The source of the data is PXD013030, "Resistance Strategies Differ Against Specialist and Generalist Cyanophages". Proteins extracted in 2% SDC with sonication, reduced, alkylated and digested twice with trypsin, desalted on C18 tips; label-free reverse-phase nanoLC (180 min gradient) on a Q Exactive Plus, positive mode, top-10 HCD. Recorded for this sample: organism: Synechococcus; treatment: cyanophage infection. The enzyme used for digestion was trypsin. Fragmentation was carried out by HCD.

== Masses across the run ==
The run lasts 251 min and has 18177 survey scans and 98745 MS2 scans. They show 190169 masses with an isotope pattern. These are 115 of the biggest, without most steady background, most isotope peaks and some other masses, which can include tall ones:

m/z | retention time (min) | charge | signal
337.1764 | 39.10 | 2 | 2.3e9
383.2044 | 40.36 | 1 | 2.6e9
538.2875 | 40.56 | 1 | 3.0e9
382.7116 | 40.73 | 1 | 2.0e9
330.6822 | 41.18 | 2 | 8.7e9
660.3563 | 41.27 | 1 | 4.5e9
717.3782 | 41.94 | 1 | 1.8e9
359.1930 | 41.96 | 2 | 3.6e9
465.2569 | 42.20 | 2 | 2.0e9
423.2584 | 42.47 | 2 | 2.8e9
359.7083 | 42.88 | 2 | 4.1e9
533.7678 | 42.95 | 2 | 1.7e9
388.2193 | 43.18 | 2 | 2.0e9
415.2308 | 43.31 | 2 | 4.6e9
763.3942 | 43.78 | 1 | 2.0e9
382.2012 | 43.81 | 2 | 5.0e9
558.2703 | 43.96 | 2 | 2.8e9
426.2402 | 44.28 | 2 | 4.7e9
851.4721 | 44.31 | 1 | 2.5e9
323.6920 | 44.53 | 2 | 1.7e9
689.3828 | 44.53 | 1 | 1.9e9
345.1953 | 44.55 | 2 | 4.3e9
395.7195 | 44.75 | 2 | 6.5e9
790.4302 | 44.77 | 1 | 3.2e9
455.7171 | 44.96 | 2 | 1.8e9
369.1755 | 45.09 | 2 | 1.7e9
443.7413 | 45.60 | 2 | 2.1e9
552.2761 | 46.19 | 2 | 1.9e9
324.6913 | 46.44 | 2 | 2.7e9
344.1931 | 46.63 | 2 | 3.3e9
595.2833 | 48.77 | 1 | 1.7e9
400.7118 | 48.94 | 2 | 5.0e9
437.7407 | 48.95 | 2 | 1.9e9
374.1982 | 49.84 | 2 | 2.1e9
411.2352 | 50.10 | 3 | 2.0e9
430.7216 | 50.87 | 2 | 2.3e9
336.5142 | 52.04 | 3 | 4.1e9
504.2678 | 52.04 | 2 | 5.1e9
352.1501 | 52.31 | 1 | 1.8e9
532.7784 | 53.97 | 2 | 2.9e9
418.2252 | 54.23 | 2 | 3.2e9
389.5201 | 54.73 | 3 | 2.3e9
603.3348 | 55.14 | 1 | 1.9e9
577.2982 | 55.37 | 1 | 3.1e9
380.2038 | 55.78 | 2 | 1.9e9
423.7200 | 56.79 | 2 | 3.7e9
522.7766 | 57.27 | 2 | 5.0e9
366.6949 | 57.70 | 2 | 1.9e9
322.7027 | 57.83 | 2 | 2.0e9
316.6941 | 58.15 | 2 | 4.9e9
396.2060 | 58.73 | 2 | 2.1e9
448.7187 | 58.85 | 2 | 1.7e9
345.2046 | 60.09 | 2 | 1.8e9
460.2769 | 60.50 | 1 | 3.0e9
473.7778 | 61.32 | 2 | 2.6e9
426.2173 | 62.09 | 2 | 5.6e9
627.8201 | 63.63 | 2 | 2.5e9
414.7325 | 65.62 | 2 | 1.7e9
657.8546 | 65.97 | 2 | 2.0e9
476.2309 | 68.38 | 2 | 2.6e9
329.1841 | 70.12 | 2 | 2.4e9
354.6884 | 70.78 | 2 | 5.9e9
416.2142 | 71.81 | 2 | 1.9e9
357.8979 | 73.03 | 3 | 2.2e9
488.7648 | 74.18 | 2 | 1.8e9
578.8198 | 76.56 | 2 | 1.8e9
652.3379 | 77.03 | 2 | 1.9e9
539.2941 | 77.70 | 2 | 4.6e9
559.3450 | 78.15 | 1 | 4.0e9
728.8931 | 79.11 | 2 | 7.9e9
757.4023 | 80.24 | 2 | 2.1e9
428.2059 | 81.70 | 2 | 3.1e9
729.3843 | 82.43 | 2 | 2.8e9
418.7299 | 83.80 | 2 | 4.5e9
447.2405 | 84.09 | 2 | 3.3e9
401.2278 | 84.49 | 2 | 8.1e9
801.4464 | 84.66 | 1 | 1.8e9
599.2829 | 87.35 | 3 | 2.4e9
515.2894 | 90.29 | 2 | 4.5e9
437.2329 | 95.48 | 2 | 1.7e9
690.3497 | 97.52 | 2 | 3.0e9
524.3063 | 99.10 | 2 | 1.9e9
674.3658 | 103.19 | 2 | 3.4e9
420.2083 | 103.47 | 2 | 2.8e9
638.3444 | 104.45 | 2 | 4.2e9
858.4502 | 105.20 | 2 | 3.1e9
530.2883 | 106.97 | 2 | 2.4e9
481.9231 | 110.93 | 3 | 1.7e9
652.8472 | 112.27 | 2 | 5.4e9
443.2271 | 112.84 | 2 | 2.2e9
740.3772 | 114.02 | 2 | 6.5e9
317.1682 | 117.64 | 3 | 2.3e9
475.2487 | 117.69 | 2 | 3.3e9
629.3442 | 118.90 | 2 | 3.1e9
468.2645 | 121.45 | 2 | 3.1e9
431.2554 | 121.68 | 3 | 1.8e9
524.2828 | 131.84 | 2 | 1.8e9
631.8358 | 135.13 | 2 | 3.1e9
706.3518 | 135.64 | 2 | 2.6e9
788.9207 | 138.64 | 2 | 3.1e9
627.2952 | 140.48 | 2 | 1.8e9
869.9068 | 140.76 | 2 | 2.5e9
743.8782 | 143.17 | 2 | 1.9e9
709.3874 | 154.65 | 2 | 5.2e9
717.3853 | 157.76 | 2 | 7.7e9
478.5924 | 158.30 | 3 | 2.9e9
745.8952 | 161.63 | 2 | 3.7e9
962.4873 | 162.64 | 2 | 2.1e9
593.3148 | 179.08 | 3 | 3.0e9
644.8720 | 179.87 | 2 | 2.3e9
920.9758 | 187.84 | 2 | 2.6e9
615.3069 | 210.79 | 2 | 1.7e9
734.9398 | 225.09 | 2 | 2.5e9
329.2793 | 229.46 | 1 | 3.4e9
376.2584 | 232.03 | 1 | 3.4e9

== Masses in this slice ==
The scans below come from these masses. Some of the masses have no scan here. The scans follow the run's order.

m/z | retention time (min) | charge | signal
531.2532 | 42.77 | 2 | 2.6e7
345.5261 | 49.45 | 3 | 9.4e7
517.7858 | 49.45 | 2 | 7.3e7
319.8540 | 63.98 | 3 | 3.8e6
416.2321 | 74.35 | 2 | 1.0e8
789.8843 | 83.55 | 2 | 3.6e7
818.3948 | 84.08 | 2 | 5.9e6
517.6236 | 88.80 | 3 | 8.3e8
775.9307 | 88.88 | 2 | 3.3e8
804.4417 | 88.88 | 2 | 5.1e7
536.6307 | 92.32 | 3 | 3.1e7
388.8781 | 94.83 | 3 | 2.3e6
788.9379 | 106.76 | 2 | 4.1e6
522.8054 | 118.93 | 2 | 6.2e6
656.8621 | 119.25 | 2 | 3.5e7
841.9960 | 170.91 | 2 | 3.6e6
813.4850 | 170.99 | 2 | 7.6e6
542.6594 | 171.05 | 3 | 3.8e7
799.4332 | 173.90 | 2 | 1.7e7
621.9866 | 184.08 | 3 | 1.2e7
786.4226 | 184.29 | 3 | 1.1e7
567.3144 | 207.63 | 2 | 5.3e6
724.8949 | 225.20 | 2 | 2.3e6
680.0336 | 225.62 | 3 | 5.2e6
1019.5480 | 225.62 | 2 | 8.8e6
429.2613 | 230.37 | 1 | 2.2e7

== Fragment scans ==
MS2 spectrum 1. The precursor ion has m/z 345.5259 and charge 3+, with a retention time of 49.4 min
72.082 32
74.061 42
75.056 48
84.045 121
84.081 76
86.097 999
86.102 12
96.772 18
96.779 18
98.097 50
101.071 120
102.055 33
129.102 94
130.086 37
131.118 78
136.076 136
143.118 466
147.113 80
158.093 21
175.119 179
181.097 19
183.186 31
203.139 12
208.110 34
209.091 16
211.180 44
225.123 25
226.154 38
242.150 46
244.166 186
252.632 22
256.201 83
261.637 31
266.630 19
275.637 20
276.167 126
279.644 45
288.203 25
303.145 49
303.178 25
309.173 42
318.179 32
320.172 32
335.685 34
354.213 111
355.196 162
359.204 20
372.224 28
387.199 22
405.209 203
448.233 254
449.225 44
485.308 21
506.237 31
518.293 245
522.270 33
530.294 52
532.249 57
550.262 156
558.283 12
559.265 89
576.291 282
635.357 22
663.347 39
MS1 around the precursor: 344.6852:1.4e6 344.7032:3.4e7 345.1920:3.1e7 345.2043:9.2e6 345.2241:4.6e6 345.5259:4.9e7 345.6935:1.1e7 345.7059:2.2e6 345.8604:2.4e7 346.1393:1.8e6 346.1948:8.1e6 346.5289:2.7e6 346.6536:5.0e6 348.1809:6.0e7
Best hit: YRETIQPK (confidence 0.99)
Peaks accounted for:
147.113,y1
74.061,y1++
244.166,y2
372.224,y3
485.308,y4
320.172,b2
550.262,b4
275.637,b4++
663.347,b5
129.102,y1-H2O
130.086,y1-NH3
226.154,y2-H2O
354.213,y3-H2O
355.196,y3-NH3
303.145,b2-NH3
532.249,b4-H2O
266.630,b4-H2O++
387.199,b6-H2O++
522.270,a4
84.045,imm. E-H2O
84.081,imm. K-NH3
86.097,imm. L/I
101.071,imm. Q
102.055,imm. E
136.076,imm. Y

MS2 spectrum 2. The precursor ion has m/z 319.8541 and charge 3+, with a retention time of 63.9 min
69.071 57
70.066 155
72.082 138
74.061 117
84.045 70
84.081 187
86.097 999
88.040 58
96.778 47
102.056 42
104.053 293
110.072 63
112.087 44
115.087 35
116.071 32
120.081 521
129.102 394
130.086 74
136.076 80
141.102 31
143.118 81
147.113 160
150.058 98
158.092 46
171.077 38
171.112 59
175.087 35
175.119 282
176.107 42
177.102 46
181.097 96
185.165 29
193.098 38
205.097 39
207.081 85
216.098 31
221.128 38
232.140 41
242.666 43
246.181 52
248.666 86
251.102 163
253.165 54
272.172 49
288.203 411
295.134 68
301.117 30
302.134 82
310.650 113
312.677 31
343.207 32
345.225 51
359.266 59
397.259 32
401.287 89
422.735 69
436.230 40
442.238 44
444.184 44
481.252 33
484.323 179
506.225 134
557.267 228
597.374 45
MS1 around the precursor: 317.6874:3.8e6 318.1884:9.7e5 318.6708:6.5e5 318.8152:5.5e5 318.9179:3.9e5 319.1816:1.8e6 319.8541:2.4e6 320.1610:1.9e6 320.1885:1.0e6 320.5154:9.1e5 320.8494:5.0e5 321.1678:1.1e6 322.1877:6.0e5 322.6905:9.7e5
Best hit: [Carbamidomethyl]-LDRDILR (confidence 0.30); or LD[Carbamidomethyl]RDILR (confidence 0.20); or LDRD[Carbamidomethyl]ILR (confidence 0.05); or something unlisted (confidence 0.45)
Same sequence; the site is what is uncertain.
Peaks accounted for under the best match:
175.119,y1
288.203,y2
401.287,y3
171.112,b1
442.238,b3
557.267,b4
158.092,y1-NH3
143.118,a1
86.097,imm. L/I
88.040,imm. D
112.087,imm. R-NH3

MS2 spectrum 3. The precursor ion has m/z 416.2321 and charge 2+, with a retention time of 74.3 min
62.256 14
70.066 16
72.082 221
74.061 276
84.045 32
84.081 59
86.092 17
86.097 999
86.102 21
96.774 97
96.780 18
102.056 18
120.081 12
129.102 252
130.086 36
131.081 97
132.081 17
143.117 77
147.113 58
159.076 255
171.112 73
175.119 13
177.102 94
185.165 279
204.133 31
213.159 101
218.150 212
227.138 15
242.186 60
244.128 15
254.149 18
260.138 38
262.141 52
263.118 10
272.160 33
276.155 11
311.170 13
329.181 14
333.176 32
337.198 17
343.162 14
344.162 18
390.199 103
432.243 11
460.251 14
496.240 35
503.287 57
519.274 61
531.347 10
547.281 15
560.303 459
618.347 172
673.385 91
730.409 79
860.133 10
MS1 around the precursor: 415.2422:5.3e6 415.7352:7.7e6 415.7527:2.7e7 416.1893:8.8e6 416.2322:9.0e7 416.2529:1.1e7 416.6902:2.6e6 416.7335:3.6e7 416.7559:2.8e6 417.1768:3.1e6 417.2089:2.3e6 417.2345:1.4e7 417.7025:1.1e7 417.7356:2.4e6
Best hit: TGLGLGDAK (confidence 0.99)
Peaks accounted for:
147.113,y1
218.150,y2
333.176,y3
390.199,y4
503.287,y5
560.303,y6
673.385,y7
337.198,y7++
730.409,y8
159.076,b2
272.160,b3
329.181,b4
129.102,y1-H2O
130.086,y1-NH3
254.149,b3-H2O
311.170,b4-H2O
74.061,a1
131.081,a2
143.117,internal GL-CO
171.112,internal GL
343.162,internal GLGD
84.081,imm. K-NH3
86.097,imm. L/I

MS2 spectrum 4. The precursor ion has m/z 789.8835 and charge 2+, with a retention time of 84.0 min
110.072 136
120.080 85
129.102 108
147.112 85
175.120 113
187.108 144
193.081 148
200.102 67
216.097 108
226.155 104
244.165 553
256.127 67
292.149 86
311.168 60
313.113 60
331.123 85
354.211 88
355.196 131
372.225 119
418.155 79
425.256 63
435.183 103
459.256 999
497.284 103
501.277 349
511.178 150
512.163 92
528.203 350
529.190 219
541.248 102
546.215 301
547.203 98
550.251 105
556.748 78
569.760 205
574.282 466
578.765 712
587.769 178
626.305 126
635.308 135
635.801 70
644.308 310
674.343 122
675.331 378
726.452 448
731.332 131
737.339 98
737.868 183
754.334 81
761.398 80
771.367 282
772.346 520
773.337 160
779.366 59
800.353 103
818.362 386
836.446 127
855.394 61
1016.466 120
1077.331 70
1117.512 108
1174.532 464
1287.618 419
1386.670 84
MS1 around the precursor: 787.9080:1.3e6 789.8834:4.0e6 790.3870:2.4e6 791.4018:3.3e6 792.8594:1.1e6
Best hit: REEASASSPTTGLVSS (confidence 0.99)
Peaks accounted for:
193.081,y2
292.149,y3
761.398,y8
644.308,b6
731.332,b7
818.362,b8
1016.466,b10
1117.512,b11
1174.532,b12
587.769,b12++
1287.618,b13
1386.670,b14
800.353,b8-H2O
550.251,b11-H2O++
578.765,b12-H2O++
635.308,b13-H2O++
635.801,b13-NH3++

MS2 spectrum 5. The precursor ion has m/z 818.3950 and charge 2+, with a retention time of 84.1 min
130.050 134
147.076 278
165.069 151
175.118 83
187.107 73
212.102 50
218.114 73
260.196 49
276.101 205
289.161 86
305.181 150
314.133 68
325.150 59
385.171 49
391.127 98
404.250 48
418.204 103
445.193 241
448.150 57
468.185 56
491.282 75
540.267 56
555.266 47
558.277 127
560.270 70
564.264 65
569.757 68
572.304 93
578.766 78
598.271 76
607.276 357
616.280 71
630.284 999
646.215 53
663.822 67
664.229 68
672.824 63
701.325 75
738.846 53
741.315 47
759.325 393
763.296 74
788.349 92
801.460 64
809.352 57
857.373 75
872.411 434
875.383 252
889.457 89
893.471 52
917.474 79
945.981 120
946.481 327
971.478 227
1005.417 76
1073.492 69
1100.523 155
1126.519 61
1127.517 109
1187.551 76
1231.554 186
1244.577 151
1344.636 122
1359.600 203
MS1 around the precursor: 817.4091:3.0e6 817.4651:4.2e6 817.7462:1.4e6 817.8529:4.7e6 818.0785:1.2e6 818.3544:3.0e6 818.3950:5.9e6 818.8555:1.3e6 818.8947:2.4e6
Best hit: [Carbamidomethyl]-REEASASSPTTGLVSS (confidence 0.35); or something unlisted (confidence 0.65)
Peaks accounted for:
630.284,b5
701.325,b6
788.349,b7
875.383,b8
1073.492,b10
1231.554,b12
616.280,b12++
1344.636,b13
672.824,b13++
857.373,b8-H2O
578.766,b11-H2O++
607.276,b12-H2O++
663.822,b13-H2O++

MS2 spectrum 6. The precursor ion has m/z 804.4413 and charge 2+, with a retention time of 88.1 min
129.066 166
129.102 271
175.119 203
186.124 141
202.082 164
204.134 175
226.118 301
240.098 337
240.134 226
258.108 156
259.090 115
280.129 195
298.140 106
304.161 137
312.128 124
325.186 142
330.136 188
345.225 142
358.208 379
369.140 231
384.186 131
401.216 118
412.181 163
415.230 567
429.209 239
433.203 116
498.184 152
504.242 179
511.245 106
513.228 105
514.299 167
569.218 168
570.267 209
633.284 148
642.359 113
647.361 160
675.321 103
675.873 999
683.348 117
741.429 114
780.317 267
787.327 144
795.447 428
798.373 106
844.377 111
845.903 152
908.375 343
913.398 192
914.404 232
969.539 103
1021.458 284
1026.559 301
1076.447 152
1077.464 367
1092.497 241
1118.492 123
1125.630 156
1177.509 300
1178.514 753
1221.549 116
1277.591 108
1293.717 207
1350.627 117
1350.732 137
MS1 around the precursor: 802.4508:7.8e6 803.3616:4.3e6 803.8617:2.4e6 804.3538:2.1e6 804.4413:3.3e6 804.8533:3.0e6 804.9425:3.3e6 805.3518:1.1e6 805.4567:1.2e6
Best hit: unidentified

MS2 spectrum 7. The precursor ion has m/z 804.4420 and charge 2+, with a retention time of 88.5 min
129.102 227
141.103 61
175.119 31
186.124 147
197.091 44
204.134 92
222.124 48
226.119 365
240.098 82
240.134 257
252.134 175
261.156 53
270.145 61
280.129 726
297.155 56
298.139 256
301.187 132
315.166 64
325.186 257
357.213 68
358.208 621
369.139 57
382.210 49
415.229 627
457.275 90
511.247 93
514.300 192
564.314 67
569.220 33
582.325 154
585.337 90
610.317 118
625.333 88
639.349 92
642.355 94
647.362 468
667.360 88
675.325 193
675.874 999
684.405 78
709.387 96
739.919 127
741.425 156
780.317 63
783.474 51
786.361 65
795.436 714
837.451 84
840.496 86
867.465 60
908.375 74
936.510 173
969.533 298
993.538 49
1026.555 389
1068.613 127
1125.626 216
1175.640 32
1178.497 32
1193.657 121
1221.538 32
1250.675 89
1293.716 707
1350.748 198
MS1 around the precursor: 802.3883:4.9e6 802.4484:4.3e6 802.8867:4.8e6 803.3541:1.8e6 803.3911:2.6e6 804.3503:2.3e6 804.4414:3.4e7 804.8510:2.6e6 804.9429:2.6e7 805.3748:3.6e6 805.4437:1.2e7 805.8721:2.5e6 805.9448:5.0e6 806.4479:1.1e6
Best hit: not identified

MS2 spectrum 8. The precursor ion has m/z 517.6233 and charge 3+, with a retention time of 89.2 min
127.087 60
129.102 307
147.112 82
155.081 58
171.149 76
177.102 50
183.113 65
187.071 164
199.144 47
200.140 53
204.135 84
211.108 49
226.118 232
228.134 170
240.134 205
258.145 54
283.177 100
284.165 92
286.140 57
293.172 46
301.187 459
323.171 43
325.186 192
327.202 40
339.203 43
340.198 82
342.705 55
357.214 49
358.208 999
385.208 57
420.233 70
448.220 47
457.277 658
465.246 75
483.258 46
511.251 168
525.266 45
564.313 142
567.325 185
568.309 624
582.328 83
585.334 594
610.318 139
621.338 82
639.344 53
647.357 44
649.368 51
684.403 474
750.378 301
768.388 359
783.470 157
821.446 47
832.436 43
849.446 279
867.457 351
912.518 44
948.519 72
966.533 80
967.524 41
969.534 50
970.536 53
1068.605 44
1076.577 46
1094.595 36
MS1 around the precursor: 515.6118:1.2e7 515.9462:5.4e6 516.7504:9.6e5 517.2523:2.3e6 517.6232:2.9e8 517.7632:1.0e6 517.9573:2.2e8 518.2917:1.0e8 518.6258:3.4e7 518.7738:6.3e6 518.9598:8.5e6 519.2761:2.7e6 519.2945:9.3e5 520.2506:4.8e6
Best hit: EKPQVGEVVQVGPGK (confidence 0.99)
Peaks accounted for:
147.112,y1
204.135,y2
301.187,y3
358.208,y4
457.277,y5
585.334,y6
293.172,y6++
684.403,y7
342.705,y7++
783.470,y8
912.518,y9
969.534,y10
1068.605,y11
647.357,y13++
258.145,b2
483.258,b4
582.328,b5
639.344,b6
768.388,b7
867.457,b8
966.533,b9
1094.595,b10
129.102,y1-H2O
283.177,y3-H2O
284.165,y3-NH3
340.198,y4-H2O
568.309,y6-NH3
240.134,b2-H2O
465.246,b4-H2O
564.313,b5-H2O
621.338,b6-H2O
750.378,b7-H2O
849.446,b8-H2O
948.519,b9-H2O
1076.577,b10-H2O
327.202,a3
127.087,internal GP-CO
155.081,internal GP
171.149,internal VV-CO
187.071,internal GE
199.144,internal VV
200.140,internal QV-CO
226.118,internal PQ
228.134,internal QV
286.140,internal VGE
325.186,internal PQV
385.208,internal VGEV
511.251,internal PQVGE
610.318,internal PQVGEV
970.536,y10 iso1

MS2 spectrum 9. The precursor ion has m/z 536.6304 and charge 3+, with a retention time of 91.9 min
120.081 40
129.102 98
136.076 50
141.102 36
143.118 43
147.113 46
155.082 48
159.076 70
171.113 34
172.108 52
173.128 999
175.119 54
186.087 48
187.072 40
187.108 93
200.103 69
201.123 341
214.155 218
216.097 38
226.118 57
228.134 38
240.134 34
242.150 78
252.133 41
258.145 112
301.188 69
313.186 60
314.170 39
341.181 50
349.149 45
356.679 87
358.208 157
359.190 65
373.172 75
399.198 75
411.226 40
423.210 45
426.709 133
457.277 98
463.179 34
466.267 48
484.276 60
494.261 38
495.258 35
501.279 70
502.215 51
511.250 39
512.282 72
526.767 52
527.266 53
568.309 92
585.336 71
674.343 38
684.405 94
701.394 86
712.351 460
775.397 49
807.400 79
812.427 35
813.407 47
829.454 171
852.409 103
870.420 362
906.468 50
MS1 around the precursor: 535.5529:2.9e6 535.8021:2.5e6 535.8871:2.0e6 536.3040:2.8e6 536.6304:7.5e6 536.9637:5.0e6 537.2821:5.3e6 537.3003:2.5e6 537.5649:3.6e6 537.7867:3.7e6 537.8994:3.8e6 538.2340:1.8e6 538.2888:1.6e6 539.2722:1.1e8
Against scan 8, the neutral mass is about 57.02 Da heavier. The peaks in common include that scan's b2, y1, y3, y4, y5, y6 and y7.
Best hit: EKPQVGE[Carbamidomethyl]VVQVGPGK (confidence 0.60); or [Carbamidomethyl]-EKPQVGEVVQVGPGK (confidence 0.05); or something unlisted (confidence 0.35)
Same sequence; the site is what is uncertain.
Peaks accounted for under the best match:
147.113,y1
301.188,y3
358.208,y4
457.277,y5
585.336,y6
684.405,y7
258.145,b2
512.282,b9++
129.102,y1-H2O
187.108,y2-NH3
341.181,y4-NH3
568.309,y6-NH3
240.134,b2-H2O
807.400,b7-H2O
906.468,b8-H2O

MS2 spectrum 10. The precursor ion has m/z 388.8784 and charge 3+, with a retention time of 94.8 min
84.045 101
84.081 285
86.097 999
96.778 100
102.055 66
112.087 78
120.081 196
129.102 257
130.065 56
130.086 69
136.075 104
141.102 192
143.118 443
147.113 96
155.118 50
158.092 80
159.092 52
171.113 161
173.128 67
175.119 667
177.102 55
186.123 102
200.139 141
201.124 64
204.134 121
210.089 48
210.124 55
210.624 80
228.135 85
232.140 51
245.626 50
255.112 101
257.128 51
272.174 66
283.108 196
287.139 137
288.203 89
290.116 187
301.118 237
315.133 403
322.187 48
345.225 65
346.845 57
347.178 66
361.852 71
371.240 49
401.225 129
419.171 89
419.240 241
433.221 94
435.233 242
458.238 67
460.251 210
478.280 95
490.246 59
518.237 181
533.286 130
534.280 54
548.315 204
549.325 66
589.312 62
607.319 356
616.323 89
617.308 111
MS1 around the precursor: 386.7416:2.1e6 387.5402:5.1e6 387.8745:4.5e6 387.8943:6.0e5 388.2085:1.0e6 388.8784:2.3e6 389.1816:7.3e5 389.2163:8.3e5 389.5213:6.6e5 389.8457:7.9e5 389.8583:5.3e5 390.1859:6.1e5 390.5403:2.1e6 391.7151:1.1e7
Best hit: RDM[Oxidation]VVLPYR (confidence 0.98)
Peaks accounted for:
175.119,y1
435.233,y3
548.315,y4
419.171,b3
210.089,b3++
518.237,b4
617.308,b5
158.092,y1-NH3
255.112,b2-NH3
490.246,a4
589.312,a5
86.097,imm. L/I
112.087,imm. R-NH3
136.075,imm. Y

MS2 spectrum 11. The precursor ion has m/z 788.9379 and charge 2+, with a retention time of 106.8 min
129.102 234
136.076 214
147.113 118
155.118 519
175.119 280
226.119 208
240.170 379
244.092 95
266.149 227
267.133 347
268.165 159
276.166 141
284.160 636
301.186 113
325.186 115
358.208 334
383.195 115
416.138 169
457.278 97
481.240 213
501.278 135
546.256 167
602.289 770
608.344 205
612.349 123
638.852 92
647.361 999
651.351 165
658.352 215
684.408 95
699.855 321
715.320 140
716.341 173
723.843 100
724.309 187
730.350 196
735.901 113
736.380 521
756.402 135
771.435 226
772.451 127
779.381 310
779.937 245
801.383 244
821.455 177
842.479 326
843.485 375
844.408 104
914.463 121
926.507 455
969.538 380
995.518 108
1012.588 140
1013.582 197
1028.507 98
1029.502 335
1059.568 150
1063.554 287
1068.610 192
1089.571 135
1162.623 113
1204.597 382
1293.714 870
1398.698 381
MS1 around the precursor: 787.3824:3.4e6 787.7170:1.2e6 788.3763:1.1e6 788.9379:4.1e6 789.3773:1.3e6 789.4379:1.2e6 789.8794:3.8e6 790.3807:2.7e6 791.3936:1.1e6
Relative to scan 8, this peptide measures about 26.01 Da heavier. Shared peaks include scan 8's y1, y3, y4, y5, y7, y10, y11 and y13++. Shifted by that mass: scan 8's b2 to 284.160, b5 to 608.344.
Best hit: [Delta:H(2)C(2)]-EKPQVGEVVQVGPGK (confidence 0.60); or something unlisted (confidence 0.40)
Peaks accounted for:
147.113,y1
301.186,y3
358.208,y4
457.278,y5
684.408,y7
969.538,y10
1068.610,y11
1293.714,y13
647.361,y13++
284.160,b2
608.344,b5
638.852,b12++
129.102,y1-H2O
266.149,b2-H2O
267.133,b2-NH3
779.937,precursor-H2O++
325.186,internal PQV

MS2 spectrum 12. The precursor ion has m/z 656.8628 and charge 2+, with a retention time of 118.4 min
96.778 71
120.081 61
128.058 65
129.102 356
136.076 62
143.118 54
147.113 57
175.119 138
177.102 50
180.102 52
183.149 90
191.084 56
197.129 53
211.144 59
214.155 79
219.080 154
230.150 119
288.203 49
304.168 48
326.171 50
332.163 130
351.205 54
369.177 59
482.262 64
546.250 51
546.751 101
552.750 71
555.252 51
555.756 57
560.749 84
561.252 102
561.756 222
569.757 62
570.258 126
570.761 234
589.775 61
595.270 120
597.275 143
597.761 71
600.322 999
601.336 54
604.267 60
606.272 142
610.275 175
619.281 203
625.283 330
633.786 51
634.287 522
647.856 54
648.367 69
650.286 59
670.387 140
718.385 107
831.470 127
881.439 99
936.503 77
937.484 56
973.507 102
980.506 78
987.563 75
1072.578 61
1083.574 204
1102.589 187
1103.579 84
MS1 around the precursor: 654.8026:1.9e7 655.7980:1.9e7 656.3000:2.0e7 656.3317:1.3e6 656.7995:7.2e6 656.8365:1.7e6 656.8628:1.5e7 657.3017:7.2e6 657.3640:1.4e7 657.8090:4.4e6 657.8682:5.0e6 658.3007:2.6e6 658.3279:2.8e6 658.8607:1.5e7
Best hit: IPN[Deamidated]GVLTSNQIR (confidence 0.99)
Peaks accounted for:
175.119,y1
288.203,y2
718.385,y6
831.470,y7
987.563,y9
1102.589,y10
600.322,y11++
211.144,b2
326.171,b3
482.262,b5
183.149,a2
647.856,precursor-H2O++
369.177,internal PN[Deamidated]GV

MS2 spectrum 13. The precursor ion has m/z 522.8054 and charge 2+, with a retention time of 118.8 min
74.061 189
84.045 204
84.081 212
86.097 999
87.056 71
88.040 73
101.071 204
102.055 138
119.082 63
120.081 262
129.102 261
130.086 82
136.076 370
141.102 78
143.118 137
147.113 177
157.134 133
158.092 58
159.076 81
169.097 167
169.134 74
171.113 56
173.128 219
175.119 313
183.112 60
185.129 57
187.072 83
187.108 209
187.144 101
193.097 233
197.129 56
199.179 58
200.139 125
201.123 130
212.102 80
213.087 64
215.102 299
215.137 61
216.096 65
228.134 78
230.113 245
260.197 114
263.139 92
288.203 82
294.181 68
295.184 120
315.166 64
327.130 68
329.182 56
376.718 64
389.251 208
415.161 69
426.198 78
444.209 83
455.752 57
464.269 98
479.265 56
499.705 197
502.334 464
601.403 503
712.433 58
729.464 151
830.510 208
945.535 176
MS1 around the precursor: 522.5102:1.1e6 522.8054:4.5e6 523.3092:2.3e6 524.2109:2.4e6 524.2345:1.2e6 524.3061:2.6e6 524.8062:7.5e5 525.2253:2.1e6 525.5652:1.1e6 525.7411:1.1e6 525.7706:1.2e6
Best hit: VDTQVLTLR (confidence 0.99)
Peaks accounted for:
175.119,y1
288.203,y2
389.251,y3
502.334,y4
601.403,y5
729.464,y6
830.510,y7
945.535,y8
215.102,b2
444.209,b4
158.092,y1-NH3
712.433,y6-NH3
464.269,y8-H2O++
426.198,b4-H2O
187.108,a2
187.144,internal LT-CO
197.129,internal LT-H2O
200.139,internal QV-CO
212.102,internal TQ-H2O
215.137,internal LT
228.134,internal QV
230.113,internal TQ
329.182,internal TQV
74.061,imm. T
84.045,imm. Q-NH3
86.097,imm. L/I
88.040,imm. D
101.071,imm. Q

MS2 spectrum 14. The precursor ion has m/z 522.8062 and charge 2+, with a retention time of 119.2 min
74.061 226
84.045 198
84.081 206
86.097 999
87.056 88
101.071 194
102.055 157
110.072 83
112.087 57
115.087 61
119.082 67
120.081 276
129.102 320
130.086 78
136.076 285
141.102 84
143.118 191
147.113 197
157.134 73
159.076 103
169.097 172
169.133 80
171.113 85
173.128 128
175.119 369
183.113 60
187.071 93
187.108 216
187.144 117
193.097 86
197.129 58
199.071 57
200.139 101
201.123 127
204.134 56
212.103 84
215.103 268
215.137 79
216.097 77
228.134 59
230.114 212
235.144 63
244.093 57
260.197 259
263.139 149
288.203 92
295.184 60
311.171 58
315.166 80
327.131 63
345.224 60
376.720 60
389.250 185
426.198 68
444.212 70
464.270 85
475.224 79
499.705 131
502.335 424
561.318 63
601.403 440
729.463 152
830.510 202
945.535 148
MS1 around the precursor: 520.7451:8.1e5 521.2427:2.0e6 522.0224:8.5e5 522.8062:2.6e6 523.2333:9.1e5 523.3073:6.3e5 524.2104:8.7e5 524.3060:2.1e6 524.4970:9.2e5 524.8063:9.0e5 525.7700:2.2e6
Same precursor as scan 13 and at about the same time. The peaks in common include that scan's y1, y2, y3, y4, y5, y6, y7 and y8.
Best hit: VDTQVLTLR (confidence 0.99)
Peaks accounted for:
175.119,y1
288.203,y2
389.250,y3
502.335,y4
601.403,y5
729.463,y6
830.510,y7
945.535,y8
215.103,b2
444.212,b4
464.270,y8-H2O++
426.198,b4-H2O
187.108,a2
74.061,imm. T
84.045,imm. Q-NH3
86.097,imm. L/I
101.071,imm. Q
112.087,imm. R-NH3

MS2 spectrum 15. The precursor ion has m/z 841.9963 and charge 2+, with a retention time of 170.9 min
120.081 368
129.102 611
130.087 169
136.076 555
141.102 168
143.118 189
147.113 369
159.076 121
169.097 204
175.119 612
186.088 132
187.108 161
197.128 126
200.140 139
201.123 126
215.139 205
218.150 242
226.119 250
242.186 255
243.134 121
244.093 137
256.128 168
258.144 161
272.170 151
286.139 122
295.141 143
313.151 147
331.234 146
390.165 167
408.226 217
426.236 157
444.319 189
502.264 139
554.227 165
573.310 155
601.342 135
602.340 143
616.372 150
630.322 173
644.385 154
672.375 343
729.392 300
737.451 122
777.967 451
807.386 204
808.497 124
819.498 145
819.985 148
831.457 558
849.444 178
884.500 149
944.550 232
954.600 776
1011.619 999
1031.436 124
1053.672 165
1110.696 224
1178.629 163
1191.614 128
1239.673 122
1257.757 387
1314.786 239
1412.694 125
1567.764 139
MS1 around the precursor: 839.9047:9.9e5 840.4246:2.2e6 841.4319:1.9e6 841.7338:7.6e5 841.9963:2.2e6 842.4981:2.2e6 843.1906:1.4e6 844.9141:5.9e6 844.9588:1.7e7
Best hit: [Carbamidomethyl]-APSLGFVPLKGDILAK (confidence 0.75); or something unlisted (confidence 0.25)
Peaks accounted for:
147.113,y1
218.150,y2
331.234,y3
444.319,y4
616.372,y6
954.600,y9
1053.672,y10
1257.757,y12
777.967,y15++
226.119,b2
313.151,b3
426.236,b4
630.322,b6
729.392,b7
1239.673,b12
129.102,y1-H2O
130.087,y1-NH3
200.140,y2-H2O
201.123,y2-NH3
295.141,b3-H2O
408.226,b4-H2O
258.144,internal SLG
286.139,internal GDI
502.264,internal PSLGF
120.081,imm. F

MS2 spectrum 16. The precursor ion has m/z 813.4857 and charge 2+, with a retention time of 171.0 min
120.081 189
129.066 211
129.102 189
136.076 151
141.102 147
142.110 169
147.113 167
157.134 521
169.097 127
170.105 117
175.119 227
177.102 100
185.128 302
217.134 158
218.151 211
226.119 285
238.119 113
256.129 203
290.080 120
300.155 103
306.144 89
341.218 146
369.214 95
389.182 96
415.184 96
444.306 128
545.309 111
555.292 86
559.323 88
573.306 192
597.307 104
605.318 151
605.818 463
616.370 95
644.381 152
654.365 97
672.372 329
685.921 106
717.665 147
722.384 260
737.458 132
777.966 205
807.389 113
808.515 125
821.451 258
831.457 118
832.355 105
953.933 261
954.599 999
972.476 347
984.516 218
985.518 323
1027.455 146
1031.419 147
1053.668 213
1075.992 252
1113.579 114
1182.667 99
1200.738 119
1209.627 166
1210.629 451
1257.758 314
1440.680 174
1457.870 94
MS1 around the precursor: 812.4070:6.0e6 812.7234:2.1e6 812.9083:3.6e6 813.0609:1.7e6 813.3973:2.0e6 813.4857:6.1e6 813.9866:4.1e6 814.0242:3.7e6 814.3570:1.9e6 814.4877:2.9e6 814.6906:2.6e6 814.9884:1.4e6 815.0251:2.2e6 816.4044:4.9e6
Best hit: APSLGFVPLKGDILAK (confidence 0.99)
Peaks accounted for:
147.113,y1
218.151,y2
616.370,y6
954.599,y9
1053.668,y10
1200.738,y11
1257.758,y12
685.921,y13++
1457.870,y14
777.966,y15++
169.097,b2
256.129,b3
369.214,b4
573.306,b6
672.372,b7
129.102,y1-H2O
238.119,b3-H2O
555.292,b6-H2O
654.365,b7-H2O
141.102,a2
341.218,a4
545.309,a6
644.381,a7
120.081,imm. F
Likely co-fragmented peptide: AIDDPQYVYDAVVR/2 at m/z 812.40, with y1 175.119, b2 185.128, b3 300.155, b4 415.184, y5 559.323, y6 722.384, y7 821.451, y8 984.516, y10 1209.627

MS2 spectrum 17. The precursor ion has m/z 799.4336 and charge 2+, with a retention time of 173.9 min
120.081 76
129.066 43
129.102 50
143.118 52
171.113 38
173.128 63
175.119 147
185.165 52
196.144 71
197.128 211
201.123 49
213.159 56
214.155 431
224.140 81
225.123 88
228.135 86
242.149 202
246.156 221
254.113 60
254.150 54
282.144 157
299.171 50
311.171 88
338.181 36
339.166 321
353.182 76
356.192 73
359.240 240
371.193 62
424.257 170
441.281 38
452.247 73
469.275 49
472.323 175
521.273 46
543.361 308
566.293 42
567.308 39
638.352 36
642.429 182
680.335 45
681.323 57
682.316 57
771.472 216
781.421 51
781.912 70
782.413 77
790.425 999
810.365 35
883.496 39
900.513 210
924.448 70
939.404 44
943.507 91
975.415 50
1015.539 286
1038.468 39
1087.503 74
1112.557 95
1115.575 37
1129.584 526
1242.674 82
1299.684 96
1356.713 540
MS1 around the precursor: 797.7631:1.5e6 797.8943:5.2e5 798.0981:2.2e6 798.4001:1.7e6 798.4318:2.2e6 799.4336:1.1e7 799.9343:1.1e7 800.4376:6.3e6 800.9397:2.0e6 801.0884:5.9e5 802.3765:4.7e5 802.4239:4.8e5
Best hit: QLGGLNDEEVALLAR (confidence 0.99)
Peaks accounted for:
175.119,y1
246.156,y2
359.240,y3
472.323,y4
543.361,y5
642.429,y6
771.472,y7
900.513,y8
1015.539,y9
1129.584,y10
1242.674,y11
1299.684,y12
1356.713,y13
242.149,b2
299.171,b3
356.192,b4
469.275,b5
883.496,y8-NH3
1112.557,y10-NH3
224.140,b2-H2O
225.123,b2-NH3
282.144,b3-NH3
338.181,b4-H2O
339.166,b4-NH3
452.247,b5-NH3
566.293,b6-NH3
680.335,b7-H2O
681.323,b7-NH3
810.365,b8-NH3
939.404,b9-NH3
1038.468,b10-NH3
214.155,a2
441.281,a5
790.425,precursor-H2O++
143.118,internal LG-CO
171.113,internal LG
228.135,internal LN

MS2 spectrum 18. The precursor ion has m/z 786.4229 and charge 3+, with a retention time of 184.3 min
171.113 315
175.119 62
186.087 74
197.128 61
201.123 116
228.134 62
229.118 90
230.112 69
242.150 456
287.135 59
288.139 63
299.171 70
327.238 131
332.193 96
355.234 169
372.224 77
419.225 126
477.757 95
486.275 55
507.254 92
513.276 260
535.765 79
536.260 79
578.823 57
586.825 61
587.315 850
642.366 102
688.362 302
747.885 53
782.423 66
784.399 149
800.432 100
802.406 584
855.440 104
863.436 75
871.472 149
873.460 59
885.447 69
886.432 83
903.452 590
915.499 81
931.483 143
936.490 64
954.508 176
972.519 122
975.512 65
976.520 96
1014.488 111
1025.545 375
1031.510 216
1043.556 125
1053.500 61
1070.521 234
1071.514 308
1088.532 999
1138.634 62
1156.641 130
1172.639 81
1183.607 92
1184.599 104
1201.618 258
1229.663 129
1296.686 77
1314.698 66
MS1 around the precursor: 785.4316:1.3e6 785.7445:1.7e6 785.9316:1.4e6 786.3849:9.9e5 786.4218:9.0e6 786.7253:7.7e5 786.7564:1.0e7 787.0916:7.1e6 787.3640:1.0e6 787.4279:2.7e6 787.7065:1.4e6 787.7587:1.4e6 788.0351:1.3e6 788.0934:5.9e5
Best hit: AVAIMK[Formyl]SAATALIGQTNTPASGGAK (confidence 0.75); or AVAIMKS[Formyl]AATALIGQTNTPASGGAK (confidence 0.15)
Same sequence; the site is what is uncertain.
Peaks accounted for under the best match:
332.193,y4
419.225,y5
587.315,y7
688.362,y8
802.406,y9
903.452,y10
1031.510,y11
1088.532,y12
1201.618,y13
1314.698,y14
936.490,y20++
171.113,b2
242.150,b3
355.234,b4
486.275,b5
642.366,b6
800.432,b8
871.472,b9
972.519,b10
1043.556,b11
1156.641,b12
578.823,b12++
201.123,y2-NH3
784.399,y9-H2O
885.447,y10-H2O
886.432,y10-NH3
1014.488,y11-NH3
507.254,y11-H2O++
1070.521,y12-H2O
1071.514,y12-NH3
535.765,y12-H2O++
536.260,y12-NH3++
1183.607,y13-H2O
1184.599,y13-NH3
1296.686,y14-H2O
782.423,b8-H2O
954.508,b10-H2O
477.757,b10-H2O++
1025.545,b11-H2O
513.276,b11-H2O++
1138.634,b12-H2O
327.238,a4
186.087,internal GQ
230.112,internal QT
287.135,internal GQT
288.139,internal MK[Formyl]
299.171,internal IGQ

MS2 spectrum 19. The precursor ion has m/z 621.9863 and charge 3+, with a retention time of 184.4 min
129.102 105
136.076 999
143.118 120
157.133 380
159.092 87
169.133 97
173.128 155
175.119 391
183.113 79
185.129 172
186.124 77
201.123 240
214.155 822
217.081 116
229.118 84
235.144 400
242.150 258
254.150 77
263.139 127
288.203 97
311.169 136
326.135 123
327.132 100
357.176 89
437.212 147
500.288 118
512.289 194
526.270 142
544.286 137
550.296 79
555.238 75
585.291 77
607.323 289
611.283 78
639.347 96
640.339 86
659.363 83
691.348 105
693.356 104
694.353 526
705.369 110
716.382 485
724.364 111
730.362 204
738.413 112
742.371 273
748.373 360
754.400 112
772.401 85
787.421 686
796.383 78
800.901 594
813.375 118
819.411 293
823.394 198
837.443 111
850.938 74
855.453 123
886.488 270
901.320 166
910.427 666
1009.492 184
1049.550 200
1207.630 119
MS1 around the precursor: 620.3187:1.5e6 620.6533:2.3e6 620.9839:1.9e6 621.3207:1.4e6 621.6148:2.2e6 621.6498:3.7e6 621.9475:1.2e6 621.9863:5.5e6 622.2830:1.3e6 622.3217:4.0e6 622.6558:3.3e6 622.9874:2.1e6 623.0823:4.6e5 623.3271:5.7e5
Best hit: LQDQGSLLVSESGLFDR (confidence 0.99)
Peaks accounted for:
175.119,y1
437.212,y3
550.296,y4
607.323,y5
694.353,y6
823.394,y7
910.427,y8
1009.492,y9
242.150,b2
357.176,b3
742.371,b7
855.453,b8
611.283,b6-H2O
724.364,b7-H2O
837.443,b8-H2O
214.155,a2

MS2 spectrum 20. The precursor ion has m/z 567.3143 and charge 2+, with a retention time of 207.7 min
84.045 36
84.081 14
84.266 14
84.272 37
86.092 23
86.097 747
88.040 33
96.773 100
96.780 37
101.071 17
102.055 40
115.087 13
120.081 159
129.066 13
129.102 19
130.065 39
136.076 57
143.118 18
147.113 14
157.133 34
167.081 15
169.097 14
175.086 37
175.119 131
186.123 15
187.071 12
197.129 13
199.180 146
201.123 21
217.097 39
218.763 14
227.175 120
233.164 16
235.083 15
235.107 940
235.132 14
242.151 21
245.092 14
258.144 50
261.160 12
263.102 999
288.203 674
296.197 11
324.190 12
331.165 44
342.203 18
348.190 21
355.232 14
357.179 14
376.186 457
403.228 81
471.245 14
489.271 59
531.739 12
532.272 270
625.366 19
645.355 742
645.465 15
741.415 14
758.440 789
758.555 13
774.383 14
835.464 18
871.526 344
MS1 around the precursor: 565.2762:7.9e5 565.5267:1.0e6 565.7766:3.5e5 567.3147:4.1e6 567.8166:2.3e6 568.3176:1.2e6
Best hit: DFLLLEDIR (confidence 0.99)
Peaks accounted for:
175.119,y1
288.203,y2
403.228,y3
532.272,y4
645.355,y5
758.440,y6
871.526,y7
263.102,b2
376.186,b3
489.271,b4
741.415,y6-NH3
245.092,b2-H2O
88.040,a1
235.107,a2
348.190,a3
199.180,internal LL-CO
227.175,internal LL
233.164,internal FL-CO
261.160,internal FL
471.245,internal LLED
84.045,imm. E-H2O
86.097,imm. L/I
102.055,imm. E
120.081,imm. F

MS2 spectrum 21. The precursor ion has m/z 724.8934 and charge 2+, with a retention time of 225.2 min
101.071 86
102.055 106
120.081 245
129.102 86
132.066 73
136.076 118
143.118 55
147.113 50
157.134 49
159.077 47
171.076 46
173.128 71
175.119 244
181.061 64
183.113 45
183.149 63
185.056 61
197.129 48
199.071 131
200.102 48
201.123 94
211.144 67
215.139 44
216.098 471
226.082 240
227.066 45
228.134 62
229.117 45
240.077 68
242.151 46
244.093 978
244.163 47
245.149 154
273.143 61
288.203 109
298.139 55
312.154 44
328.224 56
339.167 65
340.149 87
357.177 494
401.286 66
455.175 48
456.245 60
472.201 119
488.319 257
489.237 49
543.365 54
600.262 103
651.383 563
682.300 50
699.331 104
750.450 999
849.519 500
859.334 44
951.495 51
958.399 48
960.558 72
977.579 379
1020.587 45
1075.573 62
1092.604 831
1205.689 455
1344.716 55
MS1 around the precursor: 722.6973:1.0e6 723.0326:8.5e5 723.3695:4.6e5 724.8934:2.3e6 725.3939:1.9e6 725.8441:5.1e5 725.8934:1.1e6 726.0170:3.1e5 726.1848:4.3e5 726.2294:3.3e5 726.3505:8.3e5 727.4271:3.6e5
Best hit: NELDQVVYSLLR (confidence 0.99)
Peaks accounted for:
175.119,y1
288.203,y2
401.286,y3
488.319,y4
651.383,y5
750.450,y6
849.519,y7
977.579,y8
1092.604,y9
1205.689,y10
244.093,b2
357.177,b3
472.201,b4
600.262,b5
699.331,b6
960.558,y8-NH3
1075.573,y9-NH3
226.082,b2-H2O
227.066,b2-NH3
339.167,b3-H2O
340.149,b3-NH3
455.175,b4-NH3
682.300,b6-NH3
216.098,a2
173.128,internal SL-CO
183.113,internal SL-H2O
201.123,internal SL
228.134,internal QV
229.117,internal LD
456.245,internal LDQV
101.071,imm. Q
102.055,imm. E
136.076,imm. Y

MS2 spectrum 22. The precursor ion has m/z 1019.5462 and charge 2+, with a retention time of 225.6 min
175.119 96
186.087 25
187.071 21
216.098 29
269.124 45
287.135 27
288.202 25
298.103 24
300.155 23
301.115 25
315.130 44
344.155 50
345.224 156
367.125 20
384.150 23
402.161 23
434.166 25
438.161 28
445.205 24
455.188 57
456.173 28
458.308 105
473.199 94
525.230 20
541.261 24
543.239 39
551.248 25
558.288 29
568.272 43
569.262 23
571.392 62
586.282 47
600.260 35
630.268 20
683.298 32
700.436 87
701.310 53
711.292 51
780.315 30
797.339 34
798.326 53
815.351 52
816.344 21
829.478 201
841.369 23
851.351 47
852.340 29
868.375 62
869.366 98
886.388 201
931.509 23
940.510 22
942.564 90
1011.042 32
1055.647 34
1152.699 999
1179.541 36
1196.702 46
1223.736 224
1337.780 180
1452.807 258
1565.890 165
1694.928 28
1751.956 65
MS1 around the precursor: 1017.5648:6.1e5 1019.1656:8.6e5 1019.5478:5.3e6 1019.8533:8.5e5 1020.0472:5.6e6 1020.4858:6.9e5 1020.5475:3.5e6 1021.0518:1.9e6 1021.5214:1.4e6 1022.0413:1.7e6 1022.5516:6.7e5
Best hit: ASQGELDNAPLIEEILGLR (confidence 0.99)
Peaks accounted for:
175.119,y1
288.202,y2
345.224,y3
458.308,y4
571.392,y5
700.436,y6
829.478,y7
942.564,y8
1055.647,y9
1152.699,y10
1223.736,y11
1337.780,y12
1452.807,y13
1565.890,y14
1694.928,y15
1751.956,y16
940.510,y17++
287.135,b3
344.155,b4
473.199,b5
586.282,b6
701.310,b7
815.351,b8
886.388,b9
931.509,y17-H2O++
269.124,b3-H2O
455.188,b5-H2O
456.173,b5-NH3
568.272,b6-H2O
569.262,b6-NH3
683.298,b7-H2O
797.339,b8-H2O
798.326,b8-NH3
868.375,b9-H2O
869.366,b9-NH3
445.205,a5
558.288,a6
186.087,internal QG
187.071,internal GE
216.098,internal SQ
300.155,internal GEL
301.115,internal DNA
315.130,internal QGE
402.161,internal SQGE

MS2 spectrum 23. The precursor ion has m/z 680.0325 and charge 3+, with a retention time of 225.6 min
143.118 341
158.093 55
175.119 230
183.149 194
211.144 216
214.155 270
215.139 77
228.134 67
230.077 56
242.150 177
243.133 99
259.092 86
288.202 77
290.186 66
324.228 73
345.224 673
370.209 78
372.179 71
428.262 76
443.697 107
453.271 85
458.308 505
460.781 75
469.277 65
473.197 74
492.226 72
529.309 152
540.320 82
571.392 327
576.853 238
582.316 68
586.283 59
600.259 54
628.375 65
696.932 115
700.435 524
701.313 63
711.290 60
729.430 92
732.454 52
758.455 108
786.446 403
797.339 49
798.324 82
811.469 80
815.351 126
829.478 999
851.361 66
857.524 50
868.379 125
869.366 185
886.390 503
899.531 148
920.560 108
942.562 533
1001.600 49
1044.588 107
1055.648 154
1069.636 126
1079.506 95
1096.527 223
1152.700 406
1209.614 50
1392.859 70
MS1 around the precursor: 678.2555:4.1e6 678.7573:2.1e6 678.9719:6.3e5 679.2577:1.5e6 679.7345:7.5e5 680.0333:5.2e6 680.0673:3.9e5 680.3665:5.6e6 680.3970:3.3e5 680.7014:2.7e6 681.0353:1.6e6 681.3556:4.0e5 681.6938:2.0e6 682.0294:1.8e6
The same neutral mass as scan 22, in a different charge state and at about the same time. Shared peaks include that scan's y3, y4, y5, y6, y7, y8, y9 and y10.
Best hit: ASQGELDNAPLIEEILGLR (confidence 0.99)
Peaks accounted for:
175.119,y1
288.202,y2
345.224,y3
458.308,y4
571.392,y5
700.435,y6
829.478,y7
942.562,y8
1055.648,y9
1152.700,y10
576.853,y10++
473.197,b5
586.283,b6
701.313,b7
815.351,b8
886.390,b9
1096.527,b11
1209.614,b12
158.093,y1-NH3
811.469,y7-H2O
797.339,b8-H2O
798.324,b8-NH3
868.379,b9-H2O
869.366,b9-NH3
1079.506,b11-NH3
183.149,internal PL-CO
211.144,internal PL
215.139,internal EL-CO
230.077,internal DN
243.133,internal EL
259.092,internal EE
324.228,internal PLI
372.179,internal IEE
453.271,internal PLIE
582.316,internal PLIEE

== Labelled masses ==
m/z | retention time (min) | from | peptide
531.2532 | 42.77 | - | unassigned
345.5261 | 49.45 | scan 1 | YRETIQPK
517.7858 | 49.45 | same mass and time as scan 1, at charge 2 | YRETIQPK
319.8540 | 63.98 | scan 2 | [Carbamidomethyl]-LDRDILR (only a guess)
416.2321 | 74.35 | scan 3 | TGLGLGDAK
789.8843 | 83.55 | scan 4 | REEASASSPTTGLVSS
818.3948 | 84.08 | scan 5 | [Carbamidomethyl]-REEASASSPTTGLVSS (only a guess)
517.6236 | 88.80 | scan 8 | EKPQVGEVVQVGPGK
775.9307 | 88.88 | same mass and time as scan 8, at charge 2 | EKPQVGEVVQVGPGK
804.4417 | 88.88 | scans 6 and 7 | unassigned
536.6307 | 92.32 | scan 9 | EKPQVGE[Carbamidomethyl]VVQVGPGK (uncertain)
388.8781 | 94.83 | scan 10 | RDM[Oxidation]VVLPYR
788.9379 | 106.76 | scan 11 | [Delta:H(2)C(2)]-EKPQVGEVVQVGPGK (uncertain)
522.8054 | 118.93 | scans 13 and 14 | VDTQVLTLR
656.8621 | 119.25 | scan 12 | IPN[Deamidated]GVLTSNQIR
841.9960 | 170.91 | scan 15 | [Carbamidomethyl]-APSLGFVPLKGDILAK (uncertain)
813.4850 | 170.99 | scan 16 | APSLGFVPLKGDILAK
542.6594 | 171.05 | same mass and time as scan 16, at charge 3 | APSLGFVPLKGDILAK
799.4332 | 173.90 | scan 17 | QLGGLNDEEVALLAR
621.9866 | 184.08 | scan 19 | LQDQGSLLVSESGLFDR
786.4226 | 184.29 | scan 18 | AVAIMK[Formyl]SAATALIGQTNTPASGGAK (site uncertain)
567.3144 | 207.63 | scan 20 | DFLLLEDIR
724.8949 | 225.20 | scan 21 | NELDQVVYSLLR
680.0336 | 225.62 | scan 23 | ASQGELDNAPLIEEILGLR
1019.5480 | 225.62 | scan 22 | ASQGELDNAPLIEEILGLR
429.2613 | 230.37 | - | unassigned